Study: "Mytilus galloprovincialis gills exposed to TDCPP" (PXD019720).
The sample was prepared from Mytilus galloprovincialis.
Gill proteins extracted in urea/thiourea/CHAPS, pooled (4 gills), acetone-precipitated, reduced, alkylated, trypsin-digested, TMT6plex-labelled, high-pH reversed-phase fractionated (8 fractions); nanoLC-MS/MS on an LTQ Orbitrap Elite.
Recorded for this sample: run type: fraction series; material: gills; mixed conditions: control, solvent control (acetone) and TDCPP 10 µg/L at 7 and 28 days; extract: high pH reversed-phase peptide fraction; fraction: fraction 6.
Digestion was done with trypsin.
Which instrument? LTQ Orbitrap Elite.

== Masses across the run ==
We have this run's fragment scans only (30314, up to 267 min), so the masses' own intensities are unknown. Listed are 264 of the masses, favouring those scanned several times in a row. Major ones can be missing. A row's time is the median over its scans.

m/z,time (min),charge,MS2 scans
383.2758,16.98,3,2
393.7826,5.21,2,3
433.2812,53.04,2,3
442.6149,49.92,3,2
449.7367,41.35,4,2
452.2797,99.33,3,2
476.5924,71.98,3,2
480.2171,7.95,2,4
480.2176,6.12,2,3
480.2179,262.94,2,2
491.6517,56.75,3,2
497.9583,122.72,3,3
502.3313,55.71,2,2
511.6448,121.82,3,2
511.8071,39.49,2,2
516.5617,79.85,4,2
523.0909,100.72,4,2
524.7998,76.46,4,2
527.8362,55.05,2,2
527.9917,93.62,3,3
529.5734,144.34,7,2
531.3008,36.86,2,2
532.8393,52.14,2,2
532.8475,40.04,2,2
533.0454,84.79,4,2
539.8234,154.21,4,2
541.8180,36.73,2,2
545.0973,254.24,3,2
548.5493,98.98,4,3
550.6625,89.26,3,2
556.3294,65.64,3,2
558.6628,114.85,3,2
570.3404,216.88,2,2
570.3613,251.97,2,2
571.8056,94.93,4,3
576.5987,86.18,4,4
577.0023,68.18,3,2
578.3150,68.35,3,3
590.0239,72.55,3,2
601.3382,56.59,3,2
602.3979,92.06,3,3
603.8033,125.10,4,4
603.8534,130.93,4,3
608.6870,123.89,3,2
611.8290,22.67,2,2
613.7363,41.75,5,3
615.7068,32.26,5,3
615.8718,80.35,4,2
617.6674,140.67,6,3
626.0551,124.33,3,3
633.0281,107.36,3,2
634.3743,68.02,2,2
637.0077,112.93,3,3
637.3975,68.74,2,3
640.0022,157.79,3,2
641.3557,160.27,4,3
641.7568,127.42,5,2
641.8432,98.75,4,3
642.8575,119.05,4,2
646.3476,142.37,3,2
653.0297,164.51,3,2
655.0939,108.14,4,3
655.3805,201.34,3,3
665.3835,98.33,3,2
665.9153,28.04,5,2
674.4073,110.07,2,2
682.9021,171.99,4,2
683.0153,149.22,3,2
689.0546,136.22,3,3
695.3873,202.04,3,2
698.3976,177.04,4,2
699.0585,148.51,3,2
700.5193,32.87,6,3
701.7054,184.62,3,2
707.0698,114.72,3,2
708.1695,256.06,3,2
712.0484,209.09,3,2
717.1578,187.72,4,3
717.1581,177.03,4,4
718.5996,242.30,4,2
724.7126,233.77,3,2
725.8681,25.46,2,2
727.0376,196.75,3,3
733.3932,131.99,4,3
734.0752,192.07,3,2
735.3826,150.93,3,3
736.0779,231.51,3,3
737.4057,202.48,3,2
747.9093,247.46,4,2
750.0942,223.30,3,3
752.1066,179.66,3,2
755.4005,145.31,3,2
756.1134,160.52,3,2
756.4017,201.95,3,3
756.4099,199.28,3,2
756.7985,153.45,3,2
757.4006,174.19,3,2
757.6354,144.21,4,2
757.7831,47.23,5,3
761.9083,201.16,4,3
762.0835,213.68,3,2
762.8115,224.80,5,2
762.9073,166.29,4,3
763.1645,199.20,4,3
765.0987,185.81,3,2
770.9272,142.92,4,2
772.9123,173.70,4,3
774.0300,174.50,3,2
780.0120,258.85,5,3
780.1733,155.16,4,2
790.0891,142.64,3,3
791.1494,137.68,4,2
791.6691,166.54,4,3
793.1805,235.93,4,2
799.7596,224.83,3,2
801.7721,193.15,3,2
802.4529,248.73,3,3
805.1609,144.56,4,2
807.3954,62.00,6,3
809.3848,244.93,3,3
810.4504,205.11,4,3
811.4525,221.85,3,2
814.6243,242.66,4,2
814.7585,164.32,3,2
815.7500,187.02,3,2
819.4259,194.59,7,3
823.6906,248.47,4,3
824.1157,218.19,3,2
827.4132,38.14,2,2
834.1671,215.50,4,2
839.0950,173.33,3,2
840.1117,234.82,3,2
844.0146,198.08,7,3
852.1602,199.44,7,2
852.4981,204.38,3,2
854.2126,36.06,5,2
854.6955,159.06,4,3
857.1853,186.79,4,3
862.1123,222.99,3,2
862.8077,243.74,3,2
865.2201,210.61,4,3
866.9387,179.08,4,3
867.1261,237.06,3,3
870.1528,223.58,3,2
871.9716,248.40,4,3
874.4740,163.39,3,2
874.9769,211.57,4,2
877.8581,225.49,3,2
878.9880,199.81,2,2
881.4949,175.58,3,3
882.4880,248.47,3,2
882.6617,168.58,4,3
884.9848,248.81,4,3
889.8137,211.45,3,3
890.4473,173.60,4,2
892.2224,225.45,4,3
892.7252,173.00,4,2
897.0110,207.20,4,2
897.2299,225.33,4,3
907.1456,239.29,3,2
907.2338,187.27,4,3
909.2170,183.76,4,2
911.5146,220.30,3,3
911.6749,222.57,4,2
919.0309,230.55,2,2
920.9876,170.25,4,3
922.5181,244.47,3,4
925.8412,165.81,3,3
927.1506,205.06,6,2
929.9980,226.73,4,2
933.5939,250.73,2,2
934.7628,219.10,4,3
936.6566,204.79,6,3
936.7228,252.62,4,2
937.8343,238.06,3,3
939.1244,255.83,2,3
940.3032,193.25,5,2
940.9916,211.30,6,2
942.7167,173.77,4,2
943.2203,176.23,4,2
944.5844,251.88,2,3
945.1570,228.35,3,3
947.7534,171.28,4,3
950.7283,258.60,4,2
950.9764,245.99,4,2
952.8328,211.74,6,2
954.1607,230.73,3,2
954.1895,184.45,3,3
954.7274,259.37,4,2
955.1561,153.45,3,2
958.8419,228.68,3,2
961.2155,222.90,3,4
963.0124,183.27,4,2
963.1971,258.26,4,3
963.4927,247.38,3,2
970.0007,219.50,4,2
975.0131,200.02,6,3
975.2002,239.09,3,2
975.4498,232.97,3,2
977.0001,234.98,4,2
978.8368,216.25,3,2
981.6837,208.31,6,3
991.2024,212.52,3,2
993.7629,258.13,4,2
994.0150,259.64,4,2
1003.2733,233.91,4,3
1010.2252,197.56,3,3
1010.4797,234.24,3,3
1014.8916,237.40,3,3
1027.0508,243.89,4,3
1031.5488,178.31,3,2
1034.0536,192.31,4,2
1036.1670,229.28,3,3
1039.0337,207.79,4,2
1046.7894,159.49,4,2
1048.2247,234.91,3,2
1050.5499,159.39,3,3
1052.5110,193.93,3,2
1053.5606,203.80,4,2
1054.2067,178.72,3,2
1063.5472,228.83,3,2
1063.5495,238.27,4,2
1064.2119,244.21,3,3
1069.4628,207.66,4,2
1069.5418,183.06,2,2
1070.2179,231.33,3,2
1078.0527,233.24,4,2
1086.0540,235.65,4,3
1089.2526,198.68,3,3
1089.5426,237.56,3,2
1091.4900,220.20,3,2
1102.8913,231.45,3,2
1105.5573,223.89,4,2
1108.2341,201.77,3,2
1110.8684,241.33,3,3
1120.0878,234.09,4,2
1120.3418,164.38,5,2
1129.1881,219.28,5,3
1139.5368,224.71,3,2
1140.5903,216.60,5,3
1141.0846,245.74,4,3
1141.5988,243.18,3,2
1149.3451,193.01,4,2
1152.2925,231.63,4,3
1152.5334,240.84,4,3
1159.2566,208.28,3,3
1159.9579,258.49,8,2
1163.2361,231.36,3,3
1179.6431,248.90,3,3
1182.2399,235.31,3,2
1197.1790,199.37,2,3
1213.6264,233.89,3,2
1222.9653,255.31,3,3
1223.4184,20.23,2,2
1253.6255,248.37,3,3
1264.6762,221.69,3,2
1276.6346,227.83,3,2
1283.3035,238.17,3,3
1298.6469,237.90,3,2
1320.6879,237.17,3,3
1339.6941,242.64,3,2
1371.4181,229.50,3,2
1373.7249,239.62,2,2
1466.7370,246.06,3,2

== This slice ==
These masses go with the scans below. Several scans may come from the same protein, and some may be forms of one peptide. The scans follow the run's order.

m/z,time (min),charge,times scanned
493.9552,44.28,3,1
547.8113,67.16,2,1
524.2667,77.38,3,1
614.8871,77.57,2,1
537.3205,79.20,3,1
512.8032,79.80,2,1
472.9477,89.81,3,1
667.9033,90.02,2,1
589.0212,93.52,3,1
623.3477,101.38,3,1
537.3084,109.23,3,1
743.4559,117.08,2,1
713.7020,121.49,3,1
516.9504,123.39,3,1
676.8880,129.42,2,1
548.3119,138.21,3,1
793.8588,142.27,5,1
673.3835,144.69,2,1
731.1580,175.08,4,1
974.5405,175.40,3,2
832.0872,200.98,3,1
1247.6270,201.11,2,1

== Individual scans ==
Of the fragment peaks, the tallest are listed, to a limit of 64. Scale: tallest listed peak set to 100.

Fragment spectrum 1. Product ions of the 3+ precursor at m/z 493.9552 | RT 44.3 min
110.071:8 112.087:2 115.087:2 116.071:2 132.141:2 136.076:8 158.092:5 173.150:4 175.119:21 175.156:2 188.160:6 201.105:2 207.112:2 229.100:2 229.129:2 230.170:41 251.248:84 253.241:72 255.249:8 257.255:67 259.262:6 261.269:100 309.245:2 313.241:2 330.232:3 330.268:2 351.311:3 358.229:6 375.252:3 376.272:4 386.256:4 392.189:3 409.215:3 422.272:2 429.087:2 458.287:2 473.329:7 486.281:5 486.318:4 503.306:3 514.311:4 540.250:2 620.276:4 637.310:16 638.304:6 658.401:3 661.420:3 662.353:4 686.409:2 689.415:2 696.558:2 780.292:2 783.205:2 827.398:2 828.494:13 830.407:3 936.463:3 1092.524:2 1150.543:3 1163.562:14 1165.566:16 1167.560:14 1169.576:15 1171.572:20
Candidates: {"(tmt)-QQK(tmt)PMYAR": "90%"}
Explained peaks:
y1 175.119
y5 637.310
imm. Y 136.076
b1 358.229
b2 486.281
y1-17 158.092
y5-17 620.276
y3-17 392.189
a1 330.232
y3 409.215
a2 458.287
b3^2 422.272
y4 540.250
y2-17 229.129
imm. R-17 112.087

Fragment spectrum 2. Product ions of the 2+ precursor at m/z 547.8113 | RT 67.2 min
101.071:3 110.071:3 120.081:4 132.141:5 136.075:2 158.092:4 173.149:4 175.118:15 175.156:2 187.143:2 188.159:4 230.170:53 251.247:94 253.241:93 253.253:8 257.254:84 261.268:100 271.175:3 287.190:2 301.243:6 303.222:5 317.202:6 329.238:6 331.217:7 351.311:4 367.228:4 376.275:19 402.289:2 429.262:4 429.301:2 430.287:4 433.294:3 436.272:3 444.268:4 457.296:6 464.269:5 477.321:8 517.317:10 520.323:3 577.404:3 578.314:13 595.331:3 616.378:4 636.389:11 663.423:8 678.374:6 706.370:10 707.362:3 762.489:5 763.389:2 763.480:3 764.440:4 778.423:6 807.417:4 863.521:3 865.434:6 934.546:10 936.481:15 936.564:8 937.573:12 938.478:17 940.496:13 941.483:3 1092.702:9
Candidates: {"(tmt)-SFNQTLR": "90%"}
Explained peaks:
intact tag 230.170
y1 175.118
b3 578.314
b4 706.370
y6 778.423
a4 678.374
b1 317.202
b2 464.269
b5 807.417
imm. F 120.081
y1-17 158.092
a2 436.272
imm. Q 101.071
y2-17 271.175

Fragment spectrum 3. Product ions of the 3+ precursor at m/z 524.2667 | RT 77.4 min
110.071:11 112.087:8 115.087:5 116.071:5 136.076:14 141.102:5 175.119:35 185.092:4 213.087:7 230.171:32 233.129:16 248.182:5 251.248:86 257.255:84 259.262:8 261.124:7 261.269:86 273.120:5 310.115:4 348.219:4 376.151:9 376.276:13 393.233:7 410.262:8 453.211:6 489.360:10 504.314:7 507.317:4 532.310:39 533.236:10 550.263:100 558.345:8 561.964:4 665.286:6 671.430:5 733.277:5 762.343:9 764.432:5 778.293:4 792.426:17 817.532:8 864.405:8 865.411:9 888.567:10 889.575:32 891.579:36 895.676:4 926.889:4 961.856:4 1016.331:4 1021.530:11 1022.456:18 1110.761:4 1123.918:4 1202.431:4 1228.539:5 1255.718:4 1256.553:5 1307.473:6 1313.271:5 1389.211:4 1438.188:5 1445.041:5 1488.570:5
Candidates: {"(tmt)-YRPYPDPYDR": "99%"}
Explained peaks:
y4 550.263
b2-17 532.310
y1 175.119
intact tag 230.171
y8 1022.456
b4-17 792.426
imm. Y 136.076
b6 1021.530
y4-17 533.236
y6 762.343
internal YPD 376.151
imm. R-17 112.087
b1 393.233
y5 665.286
y3 453.211
y2-17 273.120

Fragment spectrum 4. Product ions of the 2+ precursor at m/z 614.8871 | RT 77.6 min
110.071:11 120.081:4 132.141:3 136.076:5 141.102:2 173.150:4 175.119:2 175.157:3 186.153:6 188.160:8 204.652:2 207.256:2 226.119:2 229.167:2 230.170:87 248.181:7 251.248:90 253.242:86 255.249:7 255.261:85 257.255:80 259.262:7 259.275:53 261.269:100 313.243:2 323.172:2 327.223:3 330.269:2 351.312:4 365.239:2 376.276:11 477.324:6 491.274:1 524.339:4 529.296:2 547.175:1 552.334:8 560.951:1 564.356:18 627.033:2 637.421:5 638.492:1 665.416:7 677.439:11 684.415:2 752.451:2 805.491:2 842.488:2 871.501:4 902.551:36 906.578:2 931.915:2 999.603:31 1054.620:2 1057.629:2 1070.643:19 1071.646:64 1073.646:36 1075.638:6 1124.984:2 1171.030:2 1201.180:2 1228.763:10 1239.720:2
Candidates: {"(tmt)-PPQISTK(tmt)": "90%"}
Explained peaks:
intact tag 230.170
y6 902.551
y3 564.356
y4 677.439
y1 376.276
parent 1228.763
b3 552.334
b4 665.416
y2 477.324
a4 637.421
a3 524.339
b1 327.223
y5 805.491
b5 752.451

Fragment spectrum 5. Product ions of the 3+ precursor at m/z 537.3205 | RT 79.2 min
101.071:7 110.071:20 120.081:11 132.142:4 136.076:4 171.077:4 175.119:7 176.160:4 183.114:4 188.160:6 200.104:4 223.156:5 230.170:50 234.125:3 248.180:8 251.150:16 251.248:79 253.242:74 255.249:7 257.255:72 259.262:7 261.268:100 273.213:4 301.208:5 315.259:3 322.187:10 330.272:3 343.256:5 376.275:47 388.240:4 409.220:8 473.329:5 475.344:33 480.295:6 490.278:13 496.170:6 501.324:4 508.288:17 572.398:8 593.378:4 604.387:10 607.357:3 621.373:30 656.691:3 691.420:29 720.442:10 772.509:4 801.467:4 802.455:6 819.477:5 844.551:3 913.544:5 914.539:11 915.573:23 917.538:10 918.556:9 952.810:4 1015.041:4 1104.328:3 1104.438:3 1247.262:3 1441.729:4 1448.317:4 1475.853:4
Candidates: {"LHASVLVAQSEVK(tmt)": "99%"}
Explained peaks:
intact tag 230.170
y1 376.275
y2 475.344
b6 621.373
y4 691.420
imm. H 110.071
b5 508.288
b2 251.150
b5-18 490.278
b3 322.187
b7 720.442
y3 604.387
b4 409.220
imm. Q 101.071
y5-17 802.455
a5 480.295
a2 223.156
y5 819.477
a6 593.378
y5-18 801.467

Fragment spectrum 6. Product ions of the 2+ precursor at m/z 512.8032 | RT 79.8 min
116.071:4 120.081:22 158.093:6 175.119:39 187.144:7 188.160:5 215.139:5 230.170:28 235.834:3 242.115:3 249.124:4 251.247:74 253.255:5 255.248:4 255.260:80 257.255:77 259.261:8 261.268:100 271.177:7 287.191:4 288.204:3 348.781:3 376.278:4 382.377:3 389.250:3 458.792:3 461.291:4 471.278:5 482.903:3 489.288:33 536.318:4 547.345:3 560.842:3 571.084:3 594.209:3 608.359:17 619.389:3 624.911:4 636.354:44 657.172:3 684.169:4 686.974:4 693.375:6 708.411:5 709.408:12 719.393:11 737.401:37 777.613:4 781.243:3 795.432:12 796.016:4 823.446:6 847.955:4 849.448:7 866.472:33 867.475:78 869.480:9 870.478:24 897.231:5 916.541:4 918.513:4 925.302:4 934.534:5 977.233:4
Candidates: {"(tmt)-GTTFTIR": "98%"}
Explained peaks:
b4 636.354
y1 175.119
b5 737.401
b3 489.288
intact tag 230.170
imm. F 120.081
a4 608.359
a5 709.408
b5-18 719.393
y2-17 271.177
y1-17 158.093
b3-18 471.278
b1 287.191
a3 461.291
y4 536.318
y2 288.204
y3 389.250

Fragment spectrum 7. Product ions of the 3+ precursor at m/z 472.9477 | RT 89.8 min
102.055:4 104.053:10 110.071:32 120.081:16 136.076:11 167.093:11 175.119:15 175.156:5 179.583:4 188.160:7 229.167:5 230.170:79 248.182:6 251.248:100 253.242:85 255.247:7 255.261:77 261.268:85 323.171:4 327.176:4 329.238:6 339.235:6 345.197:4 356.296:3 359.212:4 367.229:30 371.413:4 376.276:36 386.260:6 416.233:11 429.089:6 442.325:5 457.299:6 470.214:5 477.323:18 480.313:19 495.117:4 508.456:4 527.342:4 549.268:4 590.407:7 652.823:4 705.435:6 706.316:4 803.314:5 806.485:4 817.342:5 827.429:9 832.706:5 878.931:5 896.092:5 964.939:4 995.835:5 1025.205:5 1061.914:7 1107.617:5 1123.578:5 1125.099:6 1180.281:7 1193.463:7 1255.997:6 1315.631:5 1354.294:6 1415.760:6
Candidates: {"(tmt)-HLMTDLTK(tmt)": "99%"}
Explained peaks:
intact tag 230.170
y1 376.276
imm. H 110.071
b1 367.229
b2 480.313
y2 477.323
imm. M 104.053
b5 827.429
y3 590.407
a1 339.235
y4 705.435
y5 806.485

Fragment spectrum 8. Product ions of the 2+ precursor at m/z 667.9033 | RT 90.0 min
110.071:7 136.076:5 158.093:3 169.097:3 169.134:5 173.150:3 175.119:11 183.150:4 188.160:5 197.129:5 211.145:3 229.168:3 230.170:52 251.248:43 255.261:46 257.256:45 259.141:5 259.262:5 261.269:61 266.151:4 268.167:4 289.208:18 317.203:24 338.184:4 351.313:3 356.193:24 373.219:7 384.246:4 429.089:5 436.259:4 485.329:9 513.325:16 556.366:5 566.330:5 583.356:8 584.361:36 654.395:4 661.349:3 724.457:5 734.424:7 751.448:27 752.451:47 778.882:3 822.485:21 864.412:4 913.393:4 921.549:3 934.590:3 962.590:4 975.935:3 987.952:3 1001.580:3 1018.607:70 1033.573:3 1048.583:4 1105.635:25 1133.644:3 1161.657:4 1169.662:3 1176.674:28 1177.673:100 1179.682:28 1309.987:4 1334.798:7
Candidates: {"(tmt)-SPVAPAPLPTR": "99%"}
Explained peaks:
y10 1018.607
intact tag 230.170
b6 752.451
b4 584.361
y7 751.448
b1 317.203
y3-17 356.193
y8 822.485
a1 289.208
b3 513.325
y1 175.119
a3 485.329
y5 583.356
y3 373.219
parent 1334.798
y7-17 734.424
y2-17 259.141
y5-17 566.330
a4 556.366
a6 724.457
b8 962.590
y6 654.395
internal PAP 266.151
internal PVA 268.167
internal PVAPA 436.259
y9 921.549
y10-17 1001.580
y1-17 158.093
a8 934.590

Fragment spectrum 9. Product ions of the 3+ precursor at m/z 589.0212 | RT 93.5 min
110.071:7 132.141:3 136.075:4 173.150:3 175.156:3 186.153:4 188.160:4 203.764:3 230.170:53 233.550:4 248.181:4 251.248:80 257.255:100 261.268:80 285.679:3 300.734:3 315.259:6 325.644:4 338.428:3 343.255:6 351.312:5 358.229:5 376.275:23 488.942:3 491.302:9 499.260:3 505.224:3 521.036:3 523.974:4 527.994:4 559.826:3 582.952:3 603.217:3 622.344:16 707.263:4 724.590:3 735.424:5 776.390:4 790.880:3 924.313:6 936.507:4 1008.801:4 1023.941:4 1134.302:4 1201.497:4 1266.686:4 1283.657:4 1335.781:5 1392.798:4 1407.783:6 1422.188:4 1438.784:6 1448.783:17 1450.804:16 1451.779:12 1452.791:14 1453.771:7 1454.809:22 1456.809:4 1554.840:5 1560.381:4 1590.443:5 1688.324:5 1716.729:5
Candidates: {"(tmt)-IK(tmt)ENSIMDK(tmt)": "90%"}
Explained peaks:
intact tag 230.170
y1 376.275
y3 622.344
y2 491.302
a1 315.259
b1 343.255
y4 735.424
y6 936.507

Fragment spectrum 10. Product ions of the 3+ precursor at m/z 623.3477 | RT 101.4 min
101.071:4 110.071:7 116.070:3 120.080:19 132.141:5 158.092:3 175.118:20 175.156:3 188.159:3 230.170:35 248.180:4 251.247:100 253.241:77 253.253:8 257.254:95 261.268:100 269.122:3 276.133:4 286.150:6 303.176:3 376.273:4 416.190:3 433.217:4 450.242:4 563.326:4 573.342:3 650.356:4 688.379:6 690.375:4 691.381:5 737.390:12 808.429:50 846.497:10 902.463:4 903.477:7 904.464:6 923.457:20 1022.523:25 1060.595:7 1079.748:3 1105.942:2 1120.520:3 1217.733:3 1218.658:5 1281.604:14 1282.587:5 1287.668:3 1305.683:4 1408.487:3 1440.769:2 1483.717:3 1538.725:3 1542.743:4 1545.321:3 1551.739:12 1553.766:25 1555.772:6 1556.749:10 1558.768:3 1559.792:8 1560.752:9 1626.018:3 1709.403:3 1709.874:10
Candidates: {"(tmt)-K(tmt)GSDVDASSLFQR": "99%"}
Explained peaks:
y7 808.429
intact tag 230.170
y9 1022.523
y1 175.118
y8 923.457
imm. F 120.080
y12 1281.604
y6 737.390
b4 846.497
b6 1060.595
y2-17 286.150
b8 1218.658
y3 450.242
imm. Q 101.071
y5 650.356
y3-17 433.217
b9 1305.683
y4 563.326
y1-17 158.092
y10-17 1120.520
b9-18 1287.668
y2 303.176

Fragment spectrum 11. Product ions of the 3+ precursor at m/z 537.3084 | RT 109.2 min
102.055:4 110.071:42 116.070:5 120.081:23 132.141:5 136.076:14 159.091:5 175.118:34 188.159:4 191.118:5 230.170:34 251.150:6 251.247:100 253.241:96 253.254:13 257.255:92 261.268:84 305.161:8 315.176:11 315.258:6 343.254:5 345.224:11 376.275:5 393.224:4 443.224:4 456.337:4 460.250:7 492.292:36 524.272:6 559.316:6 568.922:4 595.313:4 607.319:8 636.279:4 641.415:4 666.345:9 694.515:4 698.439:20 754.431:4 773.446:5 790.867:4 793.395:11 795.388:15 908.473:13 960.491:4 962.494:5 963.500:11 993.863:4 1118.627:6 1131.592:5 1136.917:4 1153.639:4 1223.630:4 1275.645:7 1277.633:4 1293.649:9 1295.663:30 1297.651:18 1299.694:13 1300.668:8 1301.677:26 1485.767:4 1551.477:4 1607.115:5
Candidates: {"(tmt)-TK(tmt)EWDVAFR": "90%"}
Explained peaks:
y4 492.292
y1 175.118
intact tag 230.170
imm. F 120.081
y6 793.395
y5 607.319
y2-17 305.161
b5 1118.627
imm. W 159.091
y3 393.224
imm. E 102.055

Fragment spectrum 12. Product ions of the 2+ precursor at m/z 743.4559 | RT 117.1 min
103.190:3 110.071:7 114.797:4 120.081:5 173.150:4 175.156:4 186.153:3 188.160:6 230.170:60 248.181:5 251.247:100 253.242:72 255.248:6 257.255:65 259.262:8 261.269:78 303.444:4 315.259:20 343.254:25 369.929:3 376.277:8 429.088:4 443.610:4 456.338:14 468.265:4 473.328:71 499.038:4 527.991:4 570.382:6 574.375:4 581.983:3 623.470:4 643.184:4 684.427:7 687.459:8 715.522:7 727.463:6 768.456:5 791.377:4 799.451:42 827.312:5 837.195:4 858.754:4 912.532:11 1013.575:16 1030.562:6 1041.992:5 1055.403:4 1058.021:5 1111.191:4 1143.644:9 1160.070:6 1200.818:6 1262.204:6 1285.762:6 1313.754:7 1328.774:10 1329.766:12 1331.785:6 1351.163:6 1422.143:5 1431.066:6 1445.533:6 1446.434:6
Candidates: {"(tmt)-LINNDLTPK(tmt)": "99%"}
Explained peaks:
y2 473.328
intact tag 230.170
b5 799.451
b1 343.254
a1 315.259
b7 1013.575
b2 456.338
b6 912.532
y8 1143.644
y1 376.277
y4 687.459
b4 684.427
b3 570.382
y7 1030.562
y3 574.375

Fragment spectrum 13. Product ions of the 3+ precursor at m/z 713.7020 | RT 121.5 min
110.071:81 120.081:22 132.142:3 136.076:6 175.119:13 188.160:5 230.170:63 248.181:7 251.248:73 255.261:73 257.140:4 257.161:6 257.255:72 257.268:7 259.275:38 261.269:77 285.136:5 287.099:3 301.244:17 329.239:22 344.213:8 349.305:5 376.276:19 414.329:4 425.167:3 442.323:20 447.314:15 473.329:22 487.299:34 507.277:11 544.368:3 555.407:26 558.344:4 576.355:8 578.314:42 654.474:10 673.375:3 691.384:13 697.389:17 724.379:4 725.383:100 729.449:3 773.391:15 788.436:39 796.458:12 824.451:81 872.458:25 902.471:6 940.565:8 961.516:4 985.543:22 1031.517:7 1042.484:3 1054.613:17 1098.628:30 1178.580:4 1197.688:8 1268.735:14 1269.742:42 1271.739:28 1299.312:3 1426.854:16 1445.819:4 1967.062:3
Candidates: {"(tmt)-NYAFVHFENPDEAK(tmt)": "99%"}
Explained peaks:
b4 725.383
b5 824.451
imm. H 110.071
intact tag 230.170
b3 578.314
y5 788.436
imm. F 120.081
y1 376.276
a4 697.389
y2 447.314
y4 691.384
a5 796.458
b2 507.277
b1 344.213
y3 576.355
y7 1031.517
y6 902.471
imm. Y 136.076
y3-18 558.344
y8 1178.580
b6 961.516
y4-18 673.375

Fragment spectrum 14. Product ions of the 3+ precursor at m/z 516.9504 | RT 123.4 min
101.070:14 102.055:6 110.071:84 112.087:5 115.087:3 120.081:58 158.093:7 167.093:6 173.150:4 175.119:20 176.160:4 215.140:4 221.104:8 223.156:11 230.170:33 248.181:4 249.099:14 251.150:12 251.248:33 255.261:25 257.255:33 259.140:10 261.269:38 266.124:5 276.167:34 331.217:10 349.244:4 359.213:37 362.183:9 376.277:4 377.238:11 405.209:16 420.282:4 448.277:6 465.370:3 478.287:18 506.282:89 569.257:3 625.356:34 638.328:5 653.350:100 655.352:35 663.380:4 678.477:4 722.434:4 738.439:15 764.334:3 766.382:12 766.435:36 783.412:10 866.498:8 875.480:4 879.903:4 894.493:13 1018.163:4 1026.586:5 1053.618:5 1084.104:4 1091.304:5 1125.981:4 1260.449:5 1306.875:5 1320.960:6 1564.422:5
Candidates: {"(tmt)-EFFLQHLETR": "99%"}
Explained peaks:
b3 653.350
b2 506.282
imm. H 110.071
imm. F 120.081
b1 359.213
b4 766.435
y5 655.352
a3 625.356
y2 276.167
intact tag 230.170
y1 175.119
a2 478.287
y3 405.209
a4 738.439
imm. Q 101.070
b5 894.493
y6-17 766.382
internal HL 251.150
internal HL-28 223.156
y2-17 259.140
y6 783.412
a1 331.217
a5 866.498
y1-17 158.093
imm. E 102.055
imm. R-17 112.087
y5-17 638.328
internal QH 266.124

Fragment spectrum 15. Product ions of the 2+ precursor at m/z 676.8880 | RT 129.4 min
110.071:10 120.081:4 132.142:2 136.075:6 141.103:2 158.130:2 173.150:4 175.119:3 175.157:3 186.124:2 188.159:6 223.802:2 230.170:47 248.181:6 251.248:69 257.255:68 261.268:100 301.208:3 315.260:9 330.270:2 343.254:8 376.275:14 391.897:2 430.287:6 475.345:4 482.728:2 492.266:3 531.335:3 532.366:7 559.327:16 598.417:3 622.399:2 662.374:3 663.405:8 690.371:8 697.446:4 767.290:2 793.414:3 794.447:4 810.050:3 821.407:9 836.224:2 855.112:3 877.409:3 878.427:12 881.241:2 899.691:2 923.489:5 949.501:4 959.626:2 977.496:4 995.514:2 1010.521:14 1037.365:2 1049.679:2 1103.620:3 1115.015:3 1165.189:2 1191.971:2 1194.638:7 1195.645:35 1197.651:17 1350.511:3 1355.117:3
Candidates: {"(tmt)-LSEMMGVK(tmt)": "99%"}
Explained peaks:
intact tag 230.170
b3 559.327
y1 376.275
y7 1010.521
b6 878.427
a1 315.260
b5 821.407
b1 343.254
y4 663.405
b4 690.371
y3 532.366
b2 430.287
y6 923.489
y5 794.447
a7 949.501
y2 475.345
b7 977.496
a3 531.335
a4 662.374
a5 793.414

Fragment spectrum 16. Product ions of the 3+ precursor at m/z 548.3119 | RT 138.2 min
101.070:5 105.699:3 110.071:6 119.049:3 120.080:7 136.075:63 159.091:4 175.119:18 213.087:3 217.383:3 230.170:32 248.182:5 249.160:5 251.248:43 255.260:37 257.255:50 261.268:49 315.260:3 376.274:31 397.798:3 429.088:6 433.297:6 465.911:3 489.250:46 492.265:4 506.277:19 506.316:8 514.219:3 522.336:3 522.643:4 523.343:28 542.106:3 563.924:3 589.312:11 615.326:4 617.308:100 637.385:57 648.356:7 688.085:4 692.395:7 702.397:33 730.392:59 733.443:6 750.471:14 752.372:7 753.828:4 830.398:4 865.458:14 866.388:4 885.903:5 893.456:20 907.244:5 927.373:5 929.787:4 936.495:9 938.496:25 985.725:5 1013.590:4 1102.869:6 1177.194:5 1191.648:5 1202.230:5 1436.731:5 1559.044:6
Candidates: no confident match

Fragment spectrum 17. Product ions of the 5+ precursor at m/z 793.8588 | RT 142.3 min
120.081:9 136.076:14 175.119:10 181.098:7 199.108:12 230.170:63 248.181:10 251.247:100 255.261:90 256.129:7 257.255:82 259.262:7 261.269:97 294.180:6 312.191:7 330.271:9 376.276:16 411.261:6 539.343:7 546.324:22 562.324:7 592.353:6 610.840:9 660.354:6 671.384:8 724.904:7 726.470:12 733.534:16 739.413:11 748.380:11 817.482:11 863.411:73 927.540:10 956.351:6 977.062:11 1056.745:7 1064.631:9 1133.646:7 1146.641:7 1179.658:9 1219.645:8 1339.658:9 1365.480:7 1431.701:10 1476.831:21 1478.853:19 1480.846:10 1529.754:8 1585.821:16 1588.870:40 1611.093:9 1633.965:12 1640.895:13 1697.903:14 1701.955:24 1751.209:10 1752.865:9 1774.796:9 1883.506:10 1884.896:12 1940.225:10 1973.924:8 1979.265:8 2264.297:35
Candidates: {"(tmt)-GGFAGEDK(tmt)PSAIIPTIVGYPK(tmt)DESDK(tmt)K(tmt)": "99%"}
Explained peaks:
b7 863.411
intact tag 230.170
b12 1588.870
y14 2264.297
b13 1701.955
y1 376.276
y2 733.534
imm. Y 136.076
y8 1633.965
b6 748.380
y8^2 817.482
y11^2 977.062
y10^2 927.540
y6 1179.658
y5 1064.631
b8^2 610.840
imm. F 120.081
internal IPT 312.191
internal PSA 256.129
b4 562.324
internal PTIV 411.261
internal IPT-18 294.180

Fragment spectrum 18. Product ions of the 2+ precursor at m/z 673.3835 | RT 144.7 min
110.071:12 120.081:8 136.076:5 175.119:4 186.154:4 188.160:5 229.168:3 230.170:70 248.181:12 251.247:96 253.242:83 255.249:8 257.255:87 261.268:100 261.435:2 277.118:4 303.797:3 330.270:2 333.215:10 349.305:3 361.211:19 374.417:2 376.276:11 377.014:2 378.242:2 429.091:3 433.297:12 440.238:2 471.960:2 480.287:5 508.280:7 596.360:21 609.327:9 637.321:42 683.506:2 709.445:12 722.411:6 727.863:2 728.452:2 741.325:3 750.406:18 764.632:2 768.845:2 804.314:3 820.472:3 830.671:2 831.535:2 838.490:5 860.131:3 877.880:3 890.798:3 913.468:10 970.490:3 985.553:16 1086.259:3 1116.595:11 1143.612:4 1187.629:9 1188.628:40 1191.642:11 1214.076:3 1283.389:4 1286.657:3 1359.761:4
Candidates: {"(tmt)-MFELYGK(tmt)": "99%"}
Explained peaks:
intact tag 230.170
b3 637.321
y3 596.360
b1 361.211
b4 750.406
y6 985.553
y2 433.297
y4 709.445
y1 376.276
b5 913.468
a1 333.215
a3 609.327
imm. F 120.081
b2 508.280
a4 722.411
imm. Y 136.076
a2 480.287
y5 838.490
b6 970.490
y5-18 820.472

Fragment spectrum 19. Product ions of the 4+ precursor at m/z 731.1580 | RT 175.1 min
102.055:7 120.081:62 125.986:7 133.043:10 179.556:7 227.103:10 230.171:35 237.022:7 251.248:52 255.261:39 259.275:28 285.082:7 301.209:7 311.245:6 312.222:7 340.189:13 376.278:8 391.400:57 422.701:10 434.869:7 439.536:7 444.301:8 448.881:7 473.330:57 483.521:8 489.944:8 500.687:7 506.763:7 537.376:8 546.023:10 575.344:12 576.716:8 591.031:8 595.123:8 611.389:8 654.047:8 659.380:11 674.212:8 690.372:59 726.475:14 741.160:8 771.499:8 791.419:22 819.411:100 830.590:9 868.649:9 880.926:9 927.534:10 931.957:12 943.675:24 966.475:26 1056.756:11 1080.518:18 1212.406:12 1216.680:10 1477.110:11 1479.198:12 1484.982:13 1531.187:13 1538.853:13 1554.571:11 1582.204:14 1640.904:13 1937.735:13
Candidates: {"(tmt)-TIMDEFNATNC(cam)PELILK(tmt)PK(tmt)": "99%"}
Explained peaks:
b5 819.411
imm. F 120.081
b4 690.372
y2 473.330
intact tag 230.171
b6 966.475
y4 943.675
a5 791.419
b7 1080.518
internal PEL 340.189
b3 575.344
y5 1056.756
imm. C(cam) 133.043
y3 830.590
y11^3 591.031
b2 444.301
y1 376.278
imm. E 102.055

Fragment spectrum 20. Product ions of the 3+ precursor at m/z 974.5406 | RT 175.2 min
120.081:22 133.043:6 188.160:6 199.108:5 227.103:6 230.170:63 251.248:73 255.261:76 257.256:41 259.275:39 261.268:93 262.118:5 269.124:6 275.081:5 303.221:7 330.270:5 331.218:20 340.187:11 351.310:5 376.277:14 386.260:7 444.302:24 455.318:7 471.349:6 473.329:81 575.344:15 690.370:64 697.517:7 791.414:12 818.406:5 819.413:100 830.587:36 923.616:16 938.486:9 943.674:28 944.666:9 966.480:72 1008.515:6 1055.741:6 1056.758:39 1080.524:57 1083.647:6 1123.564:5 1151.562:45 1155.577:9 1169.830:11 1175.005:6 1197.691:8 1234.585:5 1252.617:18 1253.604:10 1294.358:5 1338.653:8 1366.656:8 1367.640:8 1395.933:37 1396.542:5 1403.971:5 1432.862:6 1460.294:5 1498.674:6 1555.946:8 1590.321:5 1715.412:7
Same neutral mass as scan 19, at another charge and at about the same time. Shared peaks include that scan's b5, b6, b7, y1, y2, y3, y4 and y5.
Candidates: {"(tmt)-TIMDEFNATNC(cam)PELILK(tmt)PK(tmt)": "99%"}
Explained peaks:
b5 819.413
y2 473.329
b6 966.480
b4 690.370
intact tag 230.170
b7 1080.524
b8 1151.562
y5 1056.758
y8 1395.933
y3 830.587
y4 943.674
b2 444.302
imm. F 120.081
b1 331.218
b9 1252.617
internal PELILK(tmt) 923.616
b3 575.344
y1 376.277
a5 791.414
y6 1169.830
internal PEL 340.187
a6 938.486
a10 1338.653
b10 1366.656
internal LILK(tmt) 697.517
y2-18 455.318
a1 303.221
internal LK(tmt) 471.349
internal PE 227.103
imm. C(cam) 133.043
a8 1123.564
internal NC(cam) 275.081
internal FN 262.118
internal PE-28 199.108

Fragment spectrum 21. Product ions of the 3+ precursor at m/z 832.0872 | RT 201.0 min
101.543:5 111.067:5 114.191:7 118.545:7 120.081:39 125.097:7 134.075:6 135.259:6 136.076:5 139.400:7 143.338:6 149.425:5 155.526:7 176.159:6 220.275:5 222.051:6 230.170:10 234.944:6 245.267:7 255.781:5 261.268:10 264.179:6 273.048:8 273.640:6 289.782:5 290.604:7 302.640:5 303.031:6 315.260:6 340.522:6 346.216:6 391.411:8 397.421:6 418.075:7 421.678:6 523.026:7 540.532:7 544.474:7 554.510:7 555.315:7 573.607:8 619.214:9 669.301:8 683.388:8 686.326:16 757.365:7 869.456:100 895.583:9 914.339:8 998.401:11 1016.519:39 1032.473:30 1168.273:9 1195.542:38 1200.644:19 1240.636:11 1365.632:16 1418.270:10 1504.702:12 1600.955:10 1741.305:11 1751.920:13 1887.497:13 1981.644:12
Candidates: {"(tmt)-IPNEADFLAVYSTSAGYGSFR": "90%"}
Explained peaks:
b6 869.456
imm. F 120.081
b7 1016.519
y11 1195.542
y10 1032.473
b9 1200.644
y6 686.326
y13 1365.632
intact tag 230.170
y6-17 669.301
b4 683.388
y7 757.365
a1 315.260
imm. Y 136.076

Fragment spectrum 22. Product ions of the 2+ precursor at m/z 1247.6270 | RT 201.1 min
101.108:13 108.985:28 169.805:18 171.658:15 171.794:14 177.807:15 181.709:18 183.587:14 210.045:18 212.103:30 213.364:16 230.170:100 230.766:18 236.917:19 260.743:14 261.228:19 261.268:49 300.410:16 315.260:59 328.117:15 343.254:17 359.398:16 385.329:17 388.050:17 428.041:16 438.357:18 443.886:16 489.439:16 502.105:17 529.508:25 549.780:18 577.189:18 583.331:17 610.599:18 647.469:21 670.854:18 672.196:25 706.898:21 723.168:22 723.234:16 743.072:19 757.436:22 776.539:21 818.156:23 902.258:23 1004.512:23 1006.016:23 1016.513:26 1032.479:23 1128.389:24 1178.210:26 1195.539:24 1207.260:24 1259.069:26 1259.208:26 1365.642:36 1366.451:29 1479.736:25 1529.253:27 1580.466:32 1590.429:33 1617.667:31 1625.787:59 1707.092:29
The same neutral mass as scan 21, in a different charge state and at about the same time. Recurring here: that scan's b7, y10, y11 and y13.
Candidates: {"(tmt)-IPNEADFLAVYSTSAGYGSFR": "90%"}
Explained peaks:
intact tag 230.170
y15 1625.787
a1 315.260
y13 1365.642
b7 1016.513
y11 1195.539
y10 1032.479
b1 343.254

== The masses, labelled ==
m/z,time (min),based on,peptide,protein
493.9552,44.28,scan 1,(tmt)-QQK(tmt)PMYAR,Outer dynein arm-docking complex subunit 4 (A0A8B6DRX3)
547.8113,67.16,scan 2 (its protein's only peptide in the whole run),(tmt)-SFNQTLR,FAS-associated factor 2 (A0A8B6F1Y8) (rests on one peptide)
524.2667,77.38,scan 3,(tmt)-YRPYPDPYDR,RNA-binding protein 4 (A0A8B6F942)
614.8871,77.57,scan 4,(tmt)-PPQISTK(tmt),RNA-binding protein 4 (A0A8B6F942)
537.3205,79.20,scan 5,LHASVLVAQSEVK(tmt),Outer dynein arm-docking complex subunit 4 (A0A8B6DRX3)
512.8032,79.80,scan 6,(tmt)-GTTFTIR,PDZ domain-containing protein GIPC (A0A8B6EDJ9)
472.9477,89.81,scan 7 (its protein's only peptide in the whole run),(tmt)-HLMTDLTK(tmt),B box-type domain-containing protein (A0A8B6BQS8) (rests on one peptide)
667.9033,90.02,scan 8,(tmt)-SPVAPAPLPTR,RNA-binding protein 4 (A0A8B6F942)
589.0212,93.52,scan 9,(tmt)-IK(tmt)ENSIMDK(tmt),PDZ domain-containing protein GIPC (A0A8B6EDJ9)
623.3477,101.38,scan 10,(tmt)-K(tmt)GSDVDASSLFQR,Caspase 3/7-2 (F2XEX0)
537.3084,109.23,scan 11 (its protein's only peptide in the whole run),(tmt)-TK(tmt)EWDVAFR,DNA-(apurinic or apyrimidinic site) endonuclease (A0A8B6E5F8) (rests on one peptide)
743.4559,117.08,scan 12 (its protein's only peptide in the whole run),(tmt)-LINNDLTPK(tmt),Uncharacterized protein (A0A8B6H1Z0) (rests on one peptide)
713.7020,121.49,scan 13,(tmt)-NYAFVHFENPDEAK(tmt),RNA-binding protein 4 (A0A8B6F942)
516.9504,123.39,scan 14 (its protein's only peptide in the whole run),(tmt)-EFFLQHLETR,NCK-associated protein 1 (A0A8B6H369) (rests on one peptide)
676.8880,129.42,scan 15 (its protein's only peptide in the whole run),(tmt)-LSEMMGVK(tmt),Mitochondria-eating protein (A0A8B6HT72) (rests on one peptide)
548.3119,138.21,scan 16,no label,-
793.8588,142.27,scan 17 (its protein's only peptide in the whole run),(tmt)-GGFAGEDK(tmt)PSAIIPTIVGYPK(tmt)DESDK(tmt)K(tmt),Actin (A0A8B6ERQ9) (rests on one peptide)
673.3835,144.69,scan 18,(tmt)-MFELYGK(tmt),RNA-binding protein 4 (A0A8B6F942)
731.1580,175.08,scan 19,(tmt)-TIMDEFNATNC(cam)PELILK(tmt)PK(tmt),Caspase 3/7-2 (F2XEX0)
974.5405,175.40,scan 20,(tmt)-TIMDEFNATNC(cam)PELILK(tmt)PK(tmt),Caspase 3/7-2 (F2XEX0)
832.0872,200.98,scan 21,(tmt)-IPNEADFLAVYSTSAGYGSFR,Caspase 3/7-2 (F2XEX0)
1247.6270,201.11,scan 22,(tmt)-IPNEADFLAVYSTSAGYGSFR,Caspase 3/7-2 (F2XEX0)

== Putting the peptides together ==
- Scans 1 and 5: 2 peptides of Outer dynein arm-docking complex subunit 4 (MGAL_10B020476, A0A8B6DRX3). These scans cover residues 268-275 and 460-472 of its 674 residues.
- Scans 3, 4, 8, 13 and 18: 5 peptides of RNA-binding protein 4 (MGAL_10B054948, A0A8B6F942). These scans cover residues 9-15, 33-39, 48-61, 163-172 and 208-218 of its 255 residues.
- Scans 6 and 9: 2 peptides of PDZ domain-containing protein GIPC (MGAL_10B080957, A0A8B6EDJ9). These scans cover residues 167-175 and 211-217 of its 350 residues.
- Scans 10, 19, 20, 21 and 22: 3 peptides of Caspase 3/7-2 (F2XEX0). These scans cover residues 84-96, 159-177 and 223-243 of its 313 residues.